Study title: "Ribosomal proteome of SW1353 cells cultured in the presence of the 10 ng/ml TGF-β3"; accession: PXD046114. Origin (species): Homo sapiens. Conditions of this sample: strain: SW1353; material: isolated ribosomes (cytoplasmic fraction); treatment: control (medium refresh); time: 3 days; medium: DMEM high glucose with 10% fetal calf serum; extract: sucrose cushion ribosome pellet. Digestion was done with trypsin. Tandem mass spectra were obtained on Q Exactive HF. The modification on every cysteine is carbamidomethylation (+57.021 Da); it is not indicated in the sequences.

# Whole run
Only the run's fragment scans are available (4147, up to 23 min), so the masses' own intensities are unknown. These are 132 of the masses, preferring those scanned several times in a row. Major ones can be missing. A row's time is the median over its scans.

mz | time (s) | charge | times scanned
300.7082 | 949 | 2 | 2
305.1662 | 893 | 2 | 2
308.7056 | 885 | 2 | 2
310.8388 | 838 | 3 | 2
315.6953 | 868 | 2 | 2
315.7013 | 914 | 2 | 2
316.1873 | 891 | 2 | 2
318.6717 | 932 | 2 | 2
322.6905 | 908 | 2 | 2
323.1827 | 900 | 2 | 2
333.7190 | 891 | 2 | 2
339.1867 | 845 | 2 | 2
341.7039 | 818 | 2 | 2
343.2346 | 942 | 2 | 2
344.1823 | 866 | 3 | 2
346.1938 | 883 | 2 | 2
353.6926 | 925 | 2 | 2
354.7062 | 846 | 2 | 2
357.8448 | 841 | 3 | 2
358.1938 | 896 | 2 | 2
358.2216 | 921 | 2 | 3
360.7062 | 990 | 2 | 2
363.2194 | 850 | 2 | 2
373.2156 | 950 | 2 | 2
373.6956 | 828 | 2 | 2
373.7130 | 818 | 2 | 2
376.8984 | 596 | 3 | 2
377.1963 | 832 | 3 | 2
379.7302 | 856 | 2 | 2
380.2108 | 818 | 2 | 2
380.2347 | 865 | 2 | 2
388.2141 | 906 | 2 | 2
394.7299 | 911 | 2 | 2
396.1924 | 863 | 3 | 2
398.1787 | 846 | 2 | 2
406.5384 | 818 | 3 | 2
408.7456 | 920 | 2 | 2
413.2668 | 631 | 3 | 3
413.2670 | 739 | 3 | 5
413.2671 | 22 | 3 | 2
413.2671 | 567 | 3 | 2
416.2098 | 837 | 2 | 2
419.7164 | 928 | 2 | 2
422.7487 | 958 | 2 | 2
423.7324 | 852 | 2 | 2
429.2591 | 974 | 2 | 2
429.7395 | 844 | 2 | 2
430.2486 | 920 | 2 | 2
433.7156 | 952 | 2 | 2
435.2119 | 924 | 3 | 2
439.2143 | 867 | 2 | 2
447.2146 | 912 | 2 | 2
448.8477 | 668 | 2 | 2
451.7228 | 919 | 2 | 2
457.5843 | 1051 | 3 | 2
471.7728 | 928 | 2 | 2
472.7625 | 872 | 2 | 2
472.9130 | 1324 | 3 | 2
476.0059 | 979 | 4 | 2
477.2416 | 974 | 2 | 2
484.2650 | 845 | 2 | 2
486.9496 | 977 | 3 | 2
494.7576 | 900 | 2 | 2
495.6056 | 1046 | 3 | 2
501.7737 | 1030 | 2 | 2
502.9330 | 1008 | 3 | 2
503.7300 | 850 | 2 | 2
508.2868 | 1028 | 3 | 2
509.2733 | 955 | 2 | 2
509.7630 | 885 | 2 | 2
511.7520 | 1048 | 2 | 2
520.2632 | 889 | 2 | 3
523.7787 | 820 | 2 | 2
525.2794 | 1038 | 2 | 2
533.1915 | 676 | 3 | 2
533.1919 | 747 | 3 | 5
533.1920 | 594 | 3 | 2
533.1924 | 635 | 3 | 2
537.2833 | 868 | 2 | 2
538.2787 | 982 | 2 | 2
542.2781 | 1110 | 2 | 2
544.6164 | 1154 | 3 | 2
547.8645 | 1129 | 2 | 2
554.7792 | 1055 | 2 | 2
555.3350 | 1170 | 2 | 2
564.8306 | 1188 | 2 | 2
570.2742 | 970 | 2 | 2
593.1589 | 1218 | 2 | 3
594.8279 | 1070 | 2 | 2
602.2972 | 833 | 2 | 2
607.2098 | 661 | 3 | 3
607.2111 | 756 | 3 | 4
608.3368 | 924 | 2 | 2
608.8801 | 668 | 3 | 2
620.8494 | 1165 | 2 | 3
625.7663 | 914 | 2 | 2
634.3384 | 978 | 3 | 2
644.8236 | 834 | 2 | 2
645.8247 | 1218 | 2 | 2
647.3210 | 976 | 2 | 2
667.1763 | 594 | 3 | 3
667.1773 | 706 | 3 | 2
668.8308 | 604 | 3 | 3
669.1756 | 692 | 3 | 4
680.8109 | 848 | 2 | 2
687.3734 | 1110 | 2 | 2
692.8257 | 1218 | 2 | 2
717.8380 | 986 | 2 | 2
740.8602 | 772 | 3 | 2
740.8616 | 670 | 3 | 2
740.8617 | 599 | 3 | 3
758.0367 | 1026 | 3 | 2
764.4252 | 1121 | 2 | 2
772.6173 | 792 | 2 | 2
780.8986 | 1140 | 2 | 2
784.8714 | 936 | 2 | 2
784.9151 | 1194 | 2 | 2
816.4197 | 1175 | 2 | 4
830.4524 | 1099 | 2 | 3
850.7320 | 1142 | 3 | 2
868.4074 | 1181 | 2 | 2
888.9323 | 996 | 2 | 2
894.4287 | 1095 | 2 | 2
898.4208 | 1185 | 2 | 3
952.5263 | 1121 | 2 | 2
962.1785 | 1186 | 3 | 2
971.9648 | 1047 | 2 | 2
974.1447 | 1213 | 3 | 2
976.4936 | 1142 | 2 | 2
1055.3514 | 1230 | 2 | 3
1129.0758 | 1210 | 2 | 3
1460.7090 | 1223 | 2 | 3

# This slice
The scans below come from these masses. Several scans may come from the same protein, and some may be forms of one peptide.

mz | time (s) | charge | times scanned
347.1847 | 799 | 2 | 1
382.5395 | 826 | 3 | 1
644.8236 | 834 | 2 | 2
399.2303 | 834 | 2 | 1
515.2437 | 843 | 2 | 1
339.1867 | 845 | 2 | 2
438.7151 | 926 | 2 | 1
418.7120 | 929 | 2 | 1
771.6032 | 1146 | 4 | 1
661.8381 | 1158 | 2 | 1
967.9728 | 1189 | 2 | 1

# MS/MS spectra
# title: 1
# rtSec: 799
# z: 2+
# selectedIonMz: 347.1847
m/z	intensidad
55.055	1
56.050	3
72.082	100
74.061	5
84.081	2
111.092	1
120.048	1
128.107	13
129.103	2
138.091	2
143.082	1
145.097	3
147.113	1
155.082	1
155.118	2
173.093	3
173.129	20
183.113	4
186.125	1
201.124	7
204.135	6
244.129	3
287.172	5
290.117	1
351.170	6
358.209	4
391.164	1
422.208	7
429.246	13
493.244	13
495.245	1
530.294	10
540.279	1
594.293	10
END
Ion assignments: immonium V (72.082) | immonium T (74.061) | immonium K-NH3 (84.081) | y1-H2O (129.103) | int. AA (143.082) | int. TA-CO (145.097) | y1 (147.113) | int. TA-H2O (155.082) | int. TA (173.093) | a2 (173.129) | b2-H2O (183.113) | y2-H2O (186.125) | b2 (201.124) | y2 (204.135) | int. TAA (244.129) | y3-CH4SO (287.172) | int. AAM[+15.9949] (290.117) | y3 (351.170) | y4-CH4SO (358.209) | int. TAAM[+15.9949] (391.164) | y4 (422.208) | y5-CH4SO (429.246) | y5 (493.244) | y6-CH4SO (530.294) | y6 (594.293)
Sequence: VTAAM[+15.9949]GK
Probability: 99%
Close rivals: none
From: Large ribosomal subunit protein eL27 (RPL27, P61353)

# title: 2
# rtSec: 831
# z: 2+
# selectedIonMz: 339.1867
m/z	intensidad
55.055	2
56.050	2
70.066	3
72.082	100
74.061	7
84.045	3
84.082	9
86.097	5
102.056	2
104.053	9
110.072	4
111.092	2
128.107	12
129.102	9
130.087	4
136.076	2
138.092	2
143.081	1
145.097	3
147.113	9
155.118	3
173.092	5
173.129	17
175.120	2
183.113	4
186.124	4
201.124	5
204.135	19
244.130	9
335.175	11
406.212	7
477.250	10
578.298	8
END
Against scan 1, the neutral mass is about 16.00 Da lighter. Shared peaks include scan 1's b2, y1 and y2. Shifted by that mass: scan 1's y3 to 335.175, y4 to 406.212, y5 to 477.250, y6 to 578.298.
Ion assignments: immonium V (72.082) | immonium T (74.061) | immonium K-NH3 (84.082) | immonium M (104.053) | y1-H2O (129.102) | y1-NH3 (130.087) | int. AA (143.081) | int. TA-CO (145.097) | y1 (147.113) | int. TA (173.092) | a2 (173.129) | b2-H2O (183.113) | y2-H2O (186.124) | b2 (201.124) | y2 (204.135) | int. TAA (244.130) | y3 (335.175) | y4 (406.212) | y5 (477.250) | y6 (578.298)
Sequence: VTAAMGK
Probability: 99%
Close rivals: none
From: Large ribosomal subunit protein eL27 (RPL27, P61353)

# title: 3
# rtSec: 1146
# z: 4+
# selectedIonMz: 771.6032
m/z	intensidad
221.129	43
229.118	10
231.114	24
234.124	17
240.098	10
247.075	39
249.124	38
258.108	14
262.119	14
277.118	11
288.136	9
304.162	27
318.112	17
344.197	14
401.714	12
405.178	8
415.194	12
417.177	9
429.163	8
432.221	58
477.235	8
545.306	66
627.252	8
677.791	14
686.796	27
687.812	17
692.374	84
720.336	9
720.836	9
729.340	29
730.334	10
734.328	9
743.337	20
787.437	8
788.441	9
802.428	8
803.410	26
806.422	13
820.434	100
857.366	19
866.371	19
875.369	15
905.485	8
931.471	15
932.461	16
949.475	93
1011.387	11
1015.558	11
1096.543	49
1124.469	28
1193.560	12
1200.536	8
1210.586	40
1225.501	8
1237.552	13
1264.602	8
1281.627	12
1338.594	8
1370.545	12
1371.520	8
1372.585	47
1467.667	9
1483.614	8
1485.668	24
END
Ion assignments: a2 (221.129) | int. LD (229.118) | b2-H2O (231.114) | int. NF-CO (234.124) | int. EQ-H2O (240.098) | int. MD (247.075) | b2 (249.124) | int. EQ (258.108) | int. NF (262.119) | int. FE (277.118) | y2 (304.162) | int. MDA (318.112) | b3-H2O (344.197) | y6-H2O++ (401.714) | int. FEQ (405.178) | y3-NH3 (415.194) | y3 (432.221) | b4 (477.235) | y4 (545.306) | b12-H2O++ (677.791) | b12++ (686.796) | y5 (692.374) | b13-H2O++ (734.328) | b13++ (743.337) | y6-H2O (802.428) | y6-NH3 (803.410) | y6 (820.434) | b7-H2O (857.366) | b15++ (866.371) | b7 (875.369) | y7-H2O (931.471) | y7 (949.475) | y8 (1096.543) | y9-NH3 (1193.560) | b10 (1200.536) | y9 (1210.586) | y10-NH3 (1264.602) | y10 (1281.627) | b12 (1372.585) | b13 (1485.668)
Sequence: FTLDCTHPVEDGIMDAANFEQFLQER
Probability: 99%
Close rivals: none
From: Large ribosomal subunit protein eL22 (RPL22, P35268)

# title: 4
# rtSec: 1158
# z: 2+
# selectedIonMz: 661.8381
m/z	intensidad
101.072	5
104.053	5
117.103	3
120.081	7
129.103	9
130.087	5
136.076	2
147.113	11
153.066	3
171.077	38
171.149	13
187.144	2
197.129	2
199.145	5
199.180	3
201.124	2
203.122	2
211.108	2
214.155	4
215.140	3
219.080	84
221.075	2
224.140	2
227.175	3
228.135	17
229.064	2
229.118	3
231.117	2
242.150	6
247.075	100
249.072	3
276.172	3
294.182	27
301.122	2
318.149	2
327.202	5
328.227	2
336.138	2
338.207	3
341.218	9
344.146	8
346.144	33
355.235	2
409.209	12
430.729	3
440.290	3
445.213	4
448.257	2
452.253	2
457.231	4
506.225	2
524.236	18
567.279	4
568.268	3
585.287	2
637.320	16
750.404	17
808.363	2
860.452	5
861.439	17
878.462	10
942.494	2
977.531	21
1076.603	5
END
Ion assignments: immonium Q (101.072) | immonium M (104.053) | immonium F (120.081) | y1-H2O (129.103) | y1-NH3 (130.087) | y1 (147.113) | int. VV-CO (171.149) | int. VV (199.145) | int. LI-CO (199.180) | int. ID-CO (201.124) | int. MV-CO (203.122) | int. QL-CO (214.155) | a2 (219.080) | int. LI (227.175) | int. VQ (228.135) | b2-H2O (229.064) | int. ID (229.118) | int. MV (231.117) | int. QL (242.150) | b2 (247.075) | y2-H2O (276.172) | y2 (294.182) | a3 (318.149) | int. VVQ (327.202) | int. VQL (341.218) | int. IDD (344.146) | b3 (346.144) | int. QLI (355.235) | y3 (409.209) | y7-H2O++ (430.729) | int. VVQL (440.290) | b4 (445.213) | int. LIDD (457.231) | y4-H2O (506.225) | y4 (524.236) | y5 (637.320) | y6 (750.404) | y7-H2O (860.452) | y7-NH3 (861.439) | y7 (878.462) | y8 (977.531) | y9 (1076.603)
Sequence: DMVVQLIDDFK
Probability: 99%
Close rivals: none
From: SRSF protein kinase 2 (SRPK2, P78362)

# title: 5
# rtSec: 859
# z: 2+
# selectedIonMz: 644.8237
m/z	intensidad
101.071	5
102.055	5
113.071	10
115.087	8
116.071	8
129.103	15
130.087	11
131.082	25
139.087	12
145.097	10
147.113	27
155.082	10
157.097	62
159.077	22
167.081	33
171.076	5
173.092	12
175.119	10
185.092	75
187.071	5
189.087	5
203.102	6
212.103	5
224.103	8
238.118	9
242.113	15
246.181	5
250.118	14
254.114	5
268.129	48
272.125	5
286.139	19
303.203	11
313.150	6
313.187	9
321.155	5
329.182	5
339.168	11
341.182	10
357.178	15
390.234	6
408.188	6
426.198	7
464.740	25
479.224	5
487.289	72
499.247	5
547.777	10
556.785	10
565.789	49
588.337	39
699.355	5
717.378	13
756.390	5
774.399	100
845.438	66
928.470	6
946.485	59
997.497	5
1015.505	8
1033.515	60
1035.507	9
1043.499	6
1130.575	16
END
Ion assignments: immonium E (102.055) | y1-H2O (129.103) | y1-NH3 (130.087) | a2 (131.082) | int. TA-CO (145.097) | y1 (147.113) | int. TA-H2O (155.082) | int. GV (157.097) | b2 (159.077) | int. SP-H2O (167.081) | int. ST-H2O (171.076) | int. TA (173.092) | int. SP (185.092) | int. GE (187.071) | int. ST (189.087) | int. PSG-H2O (224.103) | b3-H2O (238.118) | int. PSG (242.113) | y2 (246.181) | int. SPS-H2O (254.114) | int. PST-H2O (268.129) | int. SPS (272.125) | int. PST (286.139) | y3 (303.203) | int. PSGV (341.182) | int. PSTA (357.178) | y4 (390.234) | b5-H2O (426.198) | y10-H2O++ (464.740) | y5 (487.289) | y12-H2O++ (556.785) | y12++ (565.789) | y6 (588.337) | y7 (717.378) | y8-H2O (756.390) | y8 (774.399) | y9 (845.438) | y10-H2O (928.470) | y10 (946.485) | y11-H2O (1015.505) | y11 (1033.515) | y12 (1130.575)
Sequence: ASPSTAGETPSGVK
Probability: 99%
Close rivals: none
From: Translation initiation factor eIF2B subunit delta (EIF2B4, Q9UI10)

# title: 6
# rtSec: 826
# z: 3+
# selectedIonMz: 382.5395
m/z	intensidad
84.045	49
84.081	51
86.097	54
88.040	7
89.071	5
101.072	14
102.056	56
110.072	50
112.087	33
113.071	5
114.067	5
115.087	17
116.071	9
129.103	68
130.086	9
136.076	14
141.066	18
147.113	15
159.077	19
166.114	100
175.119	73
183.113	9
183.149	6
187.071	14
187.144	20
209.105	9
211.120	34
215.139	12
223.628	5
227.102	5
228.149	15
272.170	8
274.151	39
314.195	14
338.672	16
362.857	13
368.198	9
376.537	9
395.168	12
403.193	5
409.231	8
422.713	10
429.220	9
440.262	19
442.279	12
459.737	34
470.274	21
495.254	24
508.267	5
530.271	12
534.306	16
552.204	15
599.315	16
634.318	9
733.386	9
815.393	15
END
Ion assignments: immonium E-H2O (84.045) | immonium L/I (86.097) | immonium D (88.040) | immonium E (102.056) | immonium R-NH3 (112.087) | y2++ (166.114) | y1 (175.119) | b2-NH3 (211.120) | y3++ (223.628) | b2 (228.149) | y4++ (274.151) | y2-NH3 (314.195) | y5++ (338.672) | precursor-H2O+++ (376.537) | y6++ (403.193) | y3-NH3 (429.220) | a4 (442.279) | y7++ (459.737) | b4 (470.274) | y4-NH3 (530.271) | b5 (599.315) | b7 (815.393)
Sequence: ARLEETDRR
Probability: 99%
Close rivals: none
From: Glutamine--tRNA ligase (QARS1, P47897)

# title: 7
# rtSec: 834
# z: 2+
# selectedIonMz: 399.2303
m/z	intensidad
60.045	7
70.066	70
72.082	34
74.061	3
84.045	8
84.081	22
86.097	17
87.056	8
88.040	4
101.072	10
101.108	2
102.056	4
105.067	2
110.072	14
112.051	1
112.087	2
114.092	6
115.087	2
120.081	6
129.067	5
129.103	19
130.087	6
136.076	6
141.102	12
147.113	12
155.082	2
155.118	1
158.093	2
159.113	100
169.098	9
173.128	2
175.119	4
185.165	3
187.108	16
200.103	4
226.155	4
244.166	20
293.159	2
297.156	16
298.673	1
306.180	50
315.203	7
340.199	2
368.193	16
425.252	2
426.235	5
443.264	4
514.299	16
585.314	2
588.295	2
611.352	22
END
Ion assignments: a1 (60.045) | immonium P (70.066) | immonium V (72.082) | immonium Q-NH3 (84.045) | immonium K-NH3 (84.081) | immonium Q (101.072) | immonium K (101.108) | y1-H2O (129.103) | y1-NH3 (130.087) | y1 (147.113) | a2 (159.113) | b2-H2O (169.098) | b2 (187.108) | int. AQ (200.103) | y2-H2O (226.155) | y2 (244.166) | int. PAQ (297.156) | y6++ (306.180) | y3 (315.203) | int. PAQA (368.193) | y4-H2O (425.252) | y4-NH3 (426.235) | y4 (443.264) | y5 (514.299) | y6 (611.352)
Sequence: SVPAQAPK
Probability: 99%
Close rivals: none
From: Large ribosomal subunit protein eL29 (RPL29, P47914)

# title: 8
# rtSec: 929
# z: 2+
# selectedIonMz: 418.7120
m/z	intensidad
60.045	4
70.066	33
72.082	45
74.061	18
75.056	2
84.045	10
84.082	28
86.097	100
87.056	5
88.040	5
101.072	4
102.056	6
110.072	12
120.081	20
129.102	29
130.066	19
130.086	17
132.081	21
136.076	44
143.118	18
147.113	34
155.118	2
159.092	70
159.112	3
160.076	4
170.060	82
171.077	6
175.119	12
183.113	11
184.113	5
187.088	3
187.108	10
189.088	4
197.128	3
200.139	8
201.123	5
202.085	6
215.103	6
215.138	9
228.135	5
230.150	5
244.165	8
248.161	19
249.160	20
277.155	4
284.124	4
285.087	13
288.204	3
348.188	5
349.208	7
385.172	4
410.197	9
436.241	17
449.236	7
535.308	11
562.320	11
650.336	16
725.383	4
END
Ion assignments: immonium S (60.045) | immonium V (72.082) | immonium T (74.061) | immonium K-NH3 (84.082) | immonium D (88.040) | y1-H2O (129.102) | y1-NH3 (130.086) | y1 (147.113) | immonium W (159.092) | y2-H2O (230.150) | y2 (248.161) | y3 (349.208) | precursor-NH3++ (410.197) | y4 (436.241) | y5 (535.308) | y6 (650.336)
Sequence: WDVSTTK
Probability: 99%
Close rivals: none
From: Bifunctional glutamate/proline--tRNA ligase (EPRS1, P07814)

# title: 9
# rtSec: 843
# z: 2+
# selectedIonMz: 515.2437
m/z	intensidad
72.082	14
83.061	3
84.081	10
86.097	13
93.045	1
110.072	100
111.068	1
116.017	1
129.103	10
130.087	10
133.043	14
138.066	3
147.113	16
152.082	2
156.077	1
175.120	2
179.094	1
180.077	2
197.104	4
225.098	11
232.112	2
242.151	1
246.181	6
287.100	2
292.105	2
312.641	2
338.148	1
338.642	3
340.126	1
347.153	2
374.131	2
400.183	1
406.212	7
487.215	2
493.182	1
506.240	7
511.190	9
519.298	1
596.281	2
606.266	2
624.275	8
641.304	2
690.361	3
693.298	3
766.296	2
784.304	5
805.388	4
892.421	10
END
Ion assignments: immonium V (72.082) | immonium K-NH3 (84.081) | immonium L/I (86.097) | immonium H (110.072) | y1-H2O (129.103) | y1-NH3 (130.087) | immonium C(cam) (133.043) | y1 (147.113) | a2 (197.104) | b2 (225.098) | y2 (246.181) | int. DGN (287.100) | b6++ (312.641) | b3 (340.126) | int. SDGN (374.131) | int. DGNL (400.183) | y3 (406.212) | b5-H2O (493.182) | precursor-H2O++ (506.240) | b5 (511.190) | y4 (519.298) | a6 (596.281) | b6-H2O (606.266) | b6 (624.275) | y6 (690.361) | b7-H2O (766.296) | b7 (784.304) | y7 (805.388) | y8 (892.421)
Sequence: HSDGNLCVK
Probability: 99%
Close rivals: none
From: Signal recognition particle 9 kDa protein (SRP9, P49458)

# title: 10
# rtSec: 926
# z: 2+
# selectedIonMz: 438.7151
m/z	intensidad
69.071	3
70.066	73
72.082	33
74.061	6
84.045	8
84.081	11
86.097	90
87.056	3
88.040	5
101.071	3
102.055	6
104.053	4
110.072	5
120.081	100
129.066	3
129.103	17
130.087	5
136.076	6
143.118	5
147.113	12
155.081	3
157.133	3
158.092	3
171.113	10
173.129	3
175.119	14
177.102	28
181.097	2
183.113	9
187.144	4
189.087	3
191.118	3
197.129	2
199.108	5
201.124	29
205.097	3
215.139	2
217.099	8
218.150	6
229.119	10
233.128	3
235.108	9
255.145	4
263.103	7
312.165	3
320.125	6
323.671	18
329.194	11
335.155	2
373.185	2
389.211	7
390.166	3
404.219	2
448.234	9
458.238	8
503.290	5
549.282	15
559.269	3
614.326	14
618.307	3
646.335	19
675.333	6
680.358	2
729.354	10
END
Ion assignments: immonium P (70.066) | immonium V (72.082) | immonium E-H2O (84.045) | immonium D (88.040) | immonium E (102.055) | immonium F (120.081) | int. GP (155.081) | y1-NH3 (158.092) | y1 (175.119) | int. VE-CO (201.124) | int. VE (229.119) | a2 (235.108) | y2-NH3 (255.145) | b2 (263.103) | y3-NH3 (312.165) | b3 (320.125) | y3 (329.194) | y4 (458.238) | y6 (614.326) | y7 (729.354)
Sequence: FDGVEGPR
Probability: 99%
Close rivals: none
From: La-related protein 1 (LARP1, Q6PKG0)

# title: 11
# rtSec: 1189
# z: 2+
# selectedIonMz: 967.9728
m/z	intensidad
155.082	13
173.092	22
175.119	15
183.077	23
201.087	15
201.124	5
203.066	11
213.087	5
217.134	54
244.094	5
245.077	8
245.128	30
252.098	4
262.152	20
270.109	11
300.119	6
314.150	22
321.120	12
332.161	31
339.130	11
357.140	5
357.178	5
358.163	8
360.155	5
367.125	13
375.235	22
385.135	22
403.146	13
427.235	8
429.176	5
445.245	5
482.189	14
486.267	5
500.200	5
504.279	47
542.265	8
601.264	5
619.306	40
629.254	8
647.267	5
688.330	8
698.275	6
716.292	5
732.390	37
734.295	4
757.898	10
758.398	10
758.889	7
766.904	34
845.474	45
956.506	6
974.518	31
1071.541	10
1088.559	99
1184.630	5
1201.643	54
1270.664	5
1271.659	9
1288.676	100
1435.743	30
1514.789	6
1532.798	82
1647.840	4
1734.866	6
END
Ion assignments: a2 (173.092) | y1 (175.119) | b2-H2O (183.077) | b2 (201.087) | int. SL (201.124) | int. SD (203.066) | int. DP (213.087) | int. PF-CO (217.134) | int. NE (244.094) | int. DE (245.077) | int. PF (245.128) | y2 (262.152) | b3-H2O (270.109) | int. SDP (300.119) | int. PFS-H2O (314.150) | int. PFS (332.161) | int. LNE (357.178) | int. LDE (358.163) | int. DPF (360.155) | y3 (375.235) | b4-H2O (385.135) | b4 (403.146) | int. PFSL (445.245) | b5-H2O (482.189) | y4-H2O (486.267) | b5 (500.200) | y4 (504.279) | y5 (619.306) | b6-H2O (629.254) | b6 (647.267) | int. PFSLNE (688.330) | b7-H2O (716.292) | y6 (732.390) | b7 (734.295) | y13-H2O++ (757.898) | y13-H2O++ M+1 (758.398) | y13++ (766.904) | y7 (845.474) | y8-H2O (956.506) | y8 (974.518) | y9-NH3 (1071.541) | y9 (1088.559) | y10 (1201.643) | y11-H2O (1270.664) | y11-NH3 (1271.659) | y11 (1288.676) | y12 (1435.743) | y13-H2O (1514.789) | y13 (1532.798) | y15 (1734.866)
Sequence: EASDPFSLNELLDELSR
Probability: 99%
Close rivals: none
From: Condensin-2 complex subunit G2 (NCAPG2, Q86XI2)

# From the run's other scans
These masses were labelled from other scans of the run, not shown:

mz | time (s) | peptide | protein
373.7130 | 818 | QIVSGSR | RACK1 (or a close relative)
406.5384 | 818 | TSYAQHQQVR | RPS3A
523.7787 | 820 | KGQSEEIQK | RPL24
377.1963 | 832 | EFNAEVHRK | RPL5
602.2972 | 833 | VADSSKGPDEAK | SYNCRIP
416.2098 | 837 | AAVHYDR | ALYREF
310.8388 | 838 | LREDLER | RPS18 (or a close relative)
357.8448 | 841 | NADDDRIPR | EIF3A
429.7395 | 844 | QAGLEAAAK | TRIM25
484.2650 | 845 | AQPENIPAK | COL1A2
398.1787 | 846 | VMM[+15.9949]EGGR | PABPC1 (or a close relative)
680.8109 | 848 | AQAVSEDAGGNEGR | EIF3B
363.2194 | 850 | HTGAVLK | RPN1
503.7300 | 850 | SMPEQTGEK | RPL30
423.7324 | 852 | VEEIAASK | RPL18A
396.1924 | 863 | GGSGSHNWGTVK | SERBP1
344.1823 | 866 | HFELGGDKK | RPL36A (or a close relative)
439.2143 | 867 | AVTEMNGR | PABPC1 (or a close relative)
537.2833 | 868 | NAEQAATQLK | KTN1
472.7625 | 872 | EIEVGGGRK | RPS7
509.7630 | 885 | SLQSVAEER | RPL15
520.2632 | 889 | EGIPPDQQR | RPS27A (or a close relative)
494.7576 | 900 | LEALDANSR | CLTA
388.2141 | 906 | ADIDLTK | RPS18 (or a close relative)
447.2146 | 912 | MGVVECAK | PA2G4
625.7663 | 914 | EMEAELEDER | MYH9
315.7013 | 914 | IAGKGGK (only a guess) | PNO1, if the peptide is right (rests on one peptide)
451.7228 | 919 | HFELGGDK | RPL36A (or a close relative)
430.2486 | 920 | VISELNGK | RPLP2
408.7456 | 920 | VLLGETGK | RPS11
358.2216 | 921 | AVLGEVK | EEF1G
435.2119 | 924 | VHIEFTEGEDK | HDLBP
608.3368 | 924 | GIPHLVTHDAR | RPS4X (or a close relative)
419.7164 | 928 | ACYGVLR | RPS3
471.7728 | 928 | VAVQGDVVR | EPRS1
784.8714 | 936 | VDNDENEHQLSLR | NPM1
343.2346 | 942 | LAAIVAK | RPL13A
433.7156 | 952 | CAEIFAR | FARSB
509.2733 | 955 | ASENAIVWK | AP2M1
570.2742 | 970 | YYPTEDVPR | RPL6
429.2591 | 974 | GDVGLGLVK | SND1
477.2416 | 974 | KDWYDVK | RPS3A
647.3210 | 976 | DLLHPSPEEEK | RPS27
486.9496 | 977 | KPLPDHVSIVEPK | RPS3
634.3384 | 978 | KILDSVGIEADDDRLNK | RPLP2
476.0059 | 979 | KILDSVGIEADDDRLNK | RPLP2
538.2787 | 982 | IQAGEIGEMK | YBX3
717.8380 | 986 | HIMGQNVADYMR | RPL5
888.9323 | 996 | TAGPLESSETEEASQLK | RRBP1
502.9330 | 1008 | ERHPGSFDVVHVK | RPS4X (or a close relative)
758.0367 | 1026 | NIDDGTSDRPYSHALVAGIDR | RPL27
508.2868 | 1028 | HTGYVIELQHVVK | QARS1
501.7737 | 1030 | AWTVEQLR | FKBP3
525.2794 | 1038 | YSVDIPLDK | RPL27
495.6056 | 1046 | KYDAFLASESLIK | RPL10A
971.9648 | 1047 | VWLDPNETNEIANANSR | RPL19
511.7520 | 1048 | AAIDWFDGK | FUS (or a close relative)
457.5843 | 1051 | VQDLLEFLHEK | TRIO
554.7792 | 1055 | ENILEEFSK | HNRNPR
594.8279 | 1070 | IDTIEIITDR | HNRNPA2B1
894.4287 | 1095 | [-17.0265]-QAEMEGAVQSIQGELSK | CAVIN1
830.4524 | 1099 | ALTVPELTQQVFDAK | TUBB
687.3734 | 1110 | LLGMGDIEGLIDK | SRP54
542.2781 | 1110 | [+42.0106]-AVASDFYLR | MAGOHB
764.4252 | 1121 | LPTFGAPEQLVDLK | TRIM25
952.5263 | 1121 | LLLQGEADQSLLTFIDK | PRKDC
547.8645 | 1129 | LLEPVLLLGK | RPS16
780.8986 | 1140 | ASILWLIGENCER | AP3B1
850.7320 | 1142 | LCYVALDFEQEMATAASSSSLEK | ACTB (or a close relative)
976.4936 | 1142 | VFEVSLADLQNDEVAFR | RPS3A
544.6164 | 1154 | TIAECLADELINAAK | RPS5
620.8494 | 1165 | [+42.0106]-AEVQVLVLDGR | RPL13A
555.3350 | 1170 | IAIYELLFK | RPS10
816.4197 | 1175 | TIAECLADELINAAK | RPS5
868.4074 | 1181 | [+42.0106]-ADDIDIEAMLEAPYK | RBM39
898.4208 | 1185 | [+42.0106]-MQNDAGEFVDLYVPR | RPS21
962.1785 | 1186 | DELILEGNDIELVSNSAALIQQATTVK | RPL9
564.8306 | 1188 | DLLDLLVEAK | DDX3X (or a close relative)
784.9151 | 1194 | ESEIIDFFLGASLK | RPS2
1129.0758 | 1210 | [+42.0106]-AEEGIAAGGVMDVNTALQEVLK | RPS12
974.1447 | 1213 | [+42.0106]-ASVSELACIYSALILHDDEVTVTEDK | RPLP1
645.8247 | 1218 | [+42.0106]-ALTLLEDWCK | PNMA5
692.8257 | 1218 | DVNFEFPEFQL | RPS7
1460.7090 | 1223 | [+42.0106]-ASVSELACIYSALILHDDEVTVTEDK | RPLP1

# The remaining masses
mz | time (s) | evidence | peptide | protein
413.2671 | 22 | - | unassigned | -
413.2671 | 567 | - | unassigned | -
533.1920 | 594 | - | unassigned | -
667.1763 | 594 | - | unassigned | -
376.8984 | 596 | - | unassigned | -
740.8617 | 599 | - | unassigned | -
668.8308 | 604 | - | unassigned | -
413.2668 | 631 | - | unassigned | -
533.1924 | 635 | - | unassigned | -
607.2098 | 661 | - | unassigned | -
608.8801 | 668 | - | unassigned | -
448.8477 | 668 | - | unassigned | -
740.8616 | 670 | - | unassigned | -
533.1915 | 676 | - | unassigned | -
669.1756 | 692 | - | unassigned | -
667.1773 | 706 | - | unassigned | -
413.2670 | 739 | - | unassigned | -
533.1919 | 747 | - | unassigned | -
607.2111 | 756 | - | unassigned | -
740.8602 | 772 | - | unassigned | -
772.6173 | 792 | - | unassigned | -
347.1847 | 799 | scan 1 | VTAAM[+15.9949]GK | RPL27
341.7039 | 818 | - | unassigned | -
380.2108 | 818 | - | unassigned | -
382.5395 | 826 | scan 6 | ARLEETDRR | QARS1
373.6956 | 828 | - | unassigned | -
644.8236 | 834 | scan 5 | ASPSTAGETPSGVK | EIF2B4
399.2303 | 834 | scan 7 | SVPAQAPK | RPL29
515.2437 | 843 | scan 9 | HSDGNLCVK | SRP9
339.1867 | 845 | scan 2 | VTAAMGK | RPL27
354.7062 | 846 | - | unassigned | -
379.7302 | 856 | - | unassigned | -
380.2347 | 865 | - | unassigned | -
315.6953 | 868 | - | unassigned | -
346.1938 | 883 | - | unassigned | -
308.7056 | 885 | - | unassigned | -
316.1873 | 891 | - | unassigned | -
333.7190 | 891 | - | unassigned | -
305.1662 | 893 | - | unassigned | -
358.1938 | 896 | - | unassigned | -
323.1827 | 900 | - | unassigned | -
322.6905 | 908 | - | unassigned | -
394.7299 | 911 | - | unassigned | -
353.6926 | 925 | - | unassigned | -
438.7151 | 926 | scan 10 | FDGVEGPR | LARP1
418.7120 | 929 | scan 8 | WDVSTTK | EPRS1
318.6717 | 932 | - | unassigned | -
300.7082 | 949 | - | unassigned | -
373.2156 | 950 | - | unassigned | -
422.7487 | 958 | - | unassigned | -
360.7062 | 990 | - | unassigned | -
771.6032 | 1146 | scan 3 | FTLDCTHPVEDGIMDAANFEQFLQER | RPL22
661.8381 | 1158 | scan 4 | DMVVQLIDDFK | SRPK2
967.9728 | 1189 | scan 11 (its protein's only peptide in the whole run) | EASDPFSLNELLDELSR | NCAPG2 (rests on one peptide)
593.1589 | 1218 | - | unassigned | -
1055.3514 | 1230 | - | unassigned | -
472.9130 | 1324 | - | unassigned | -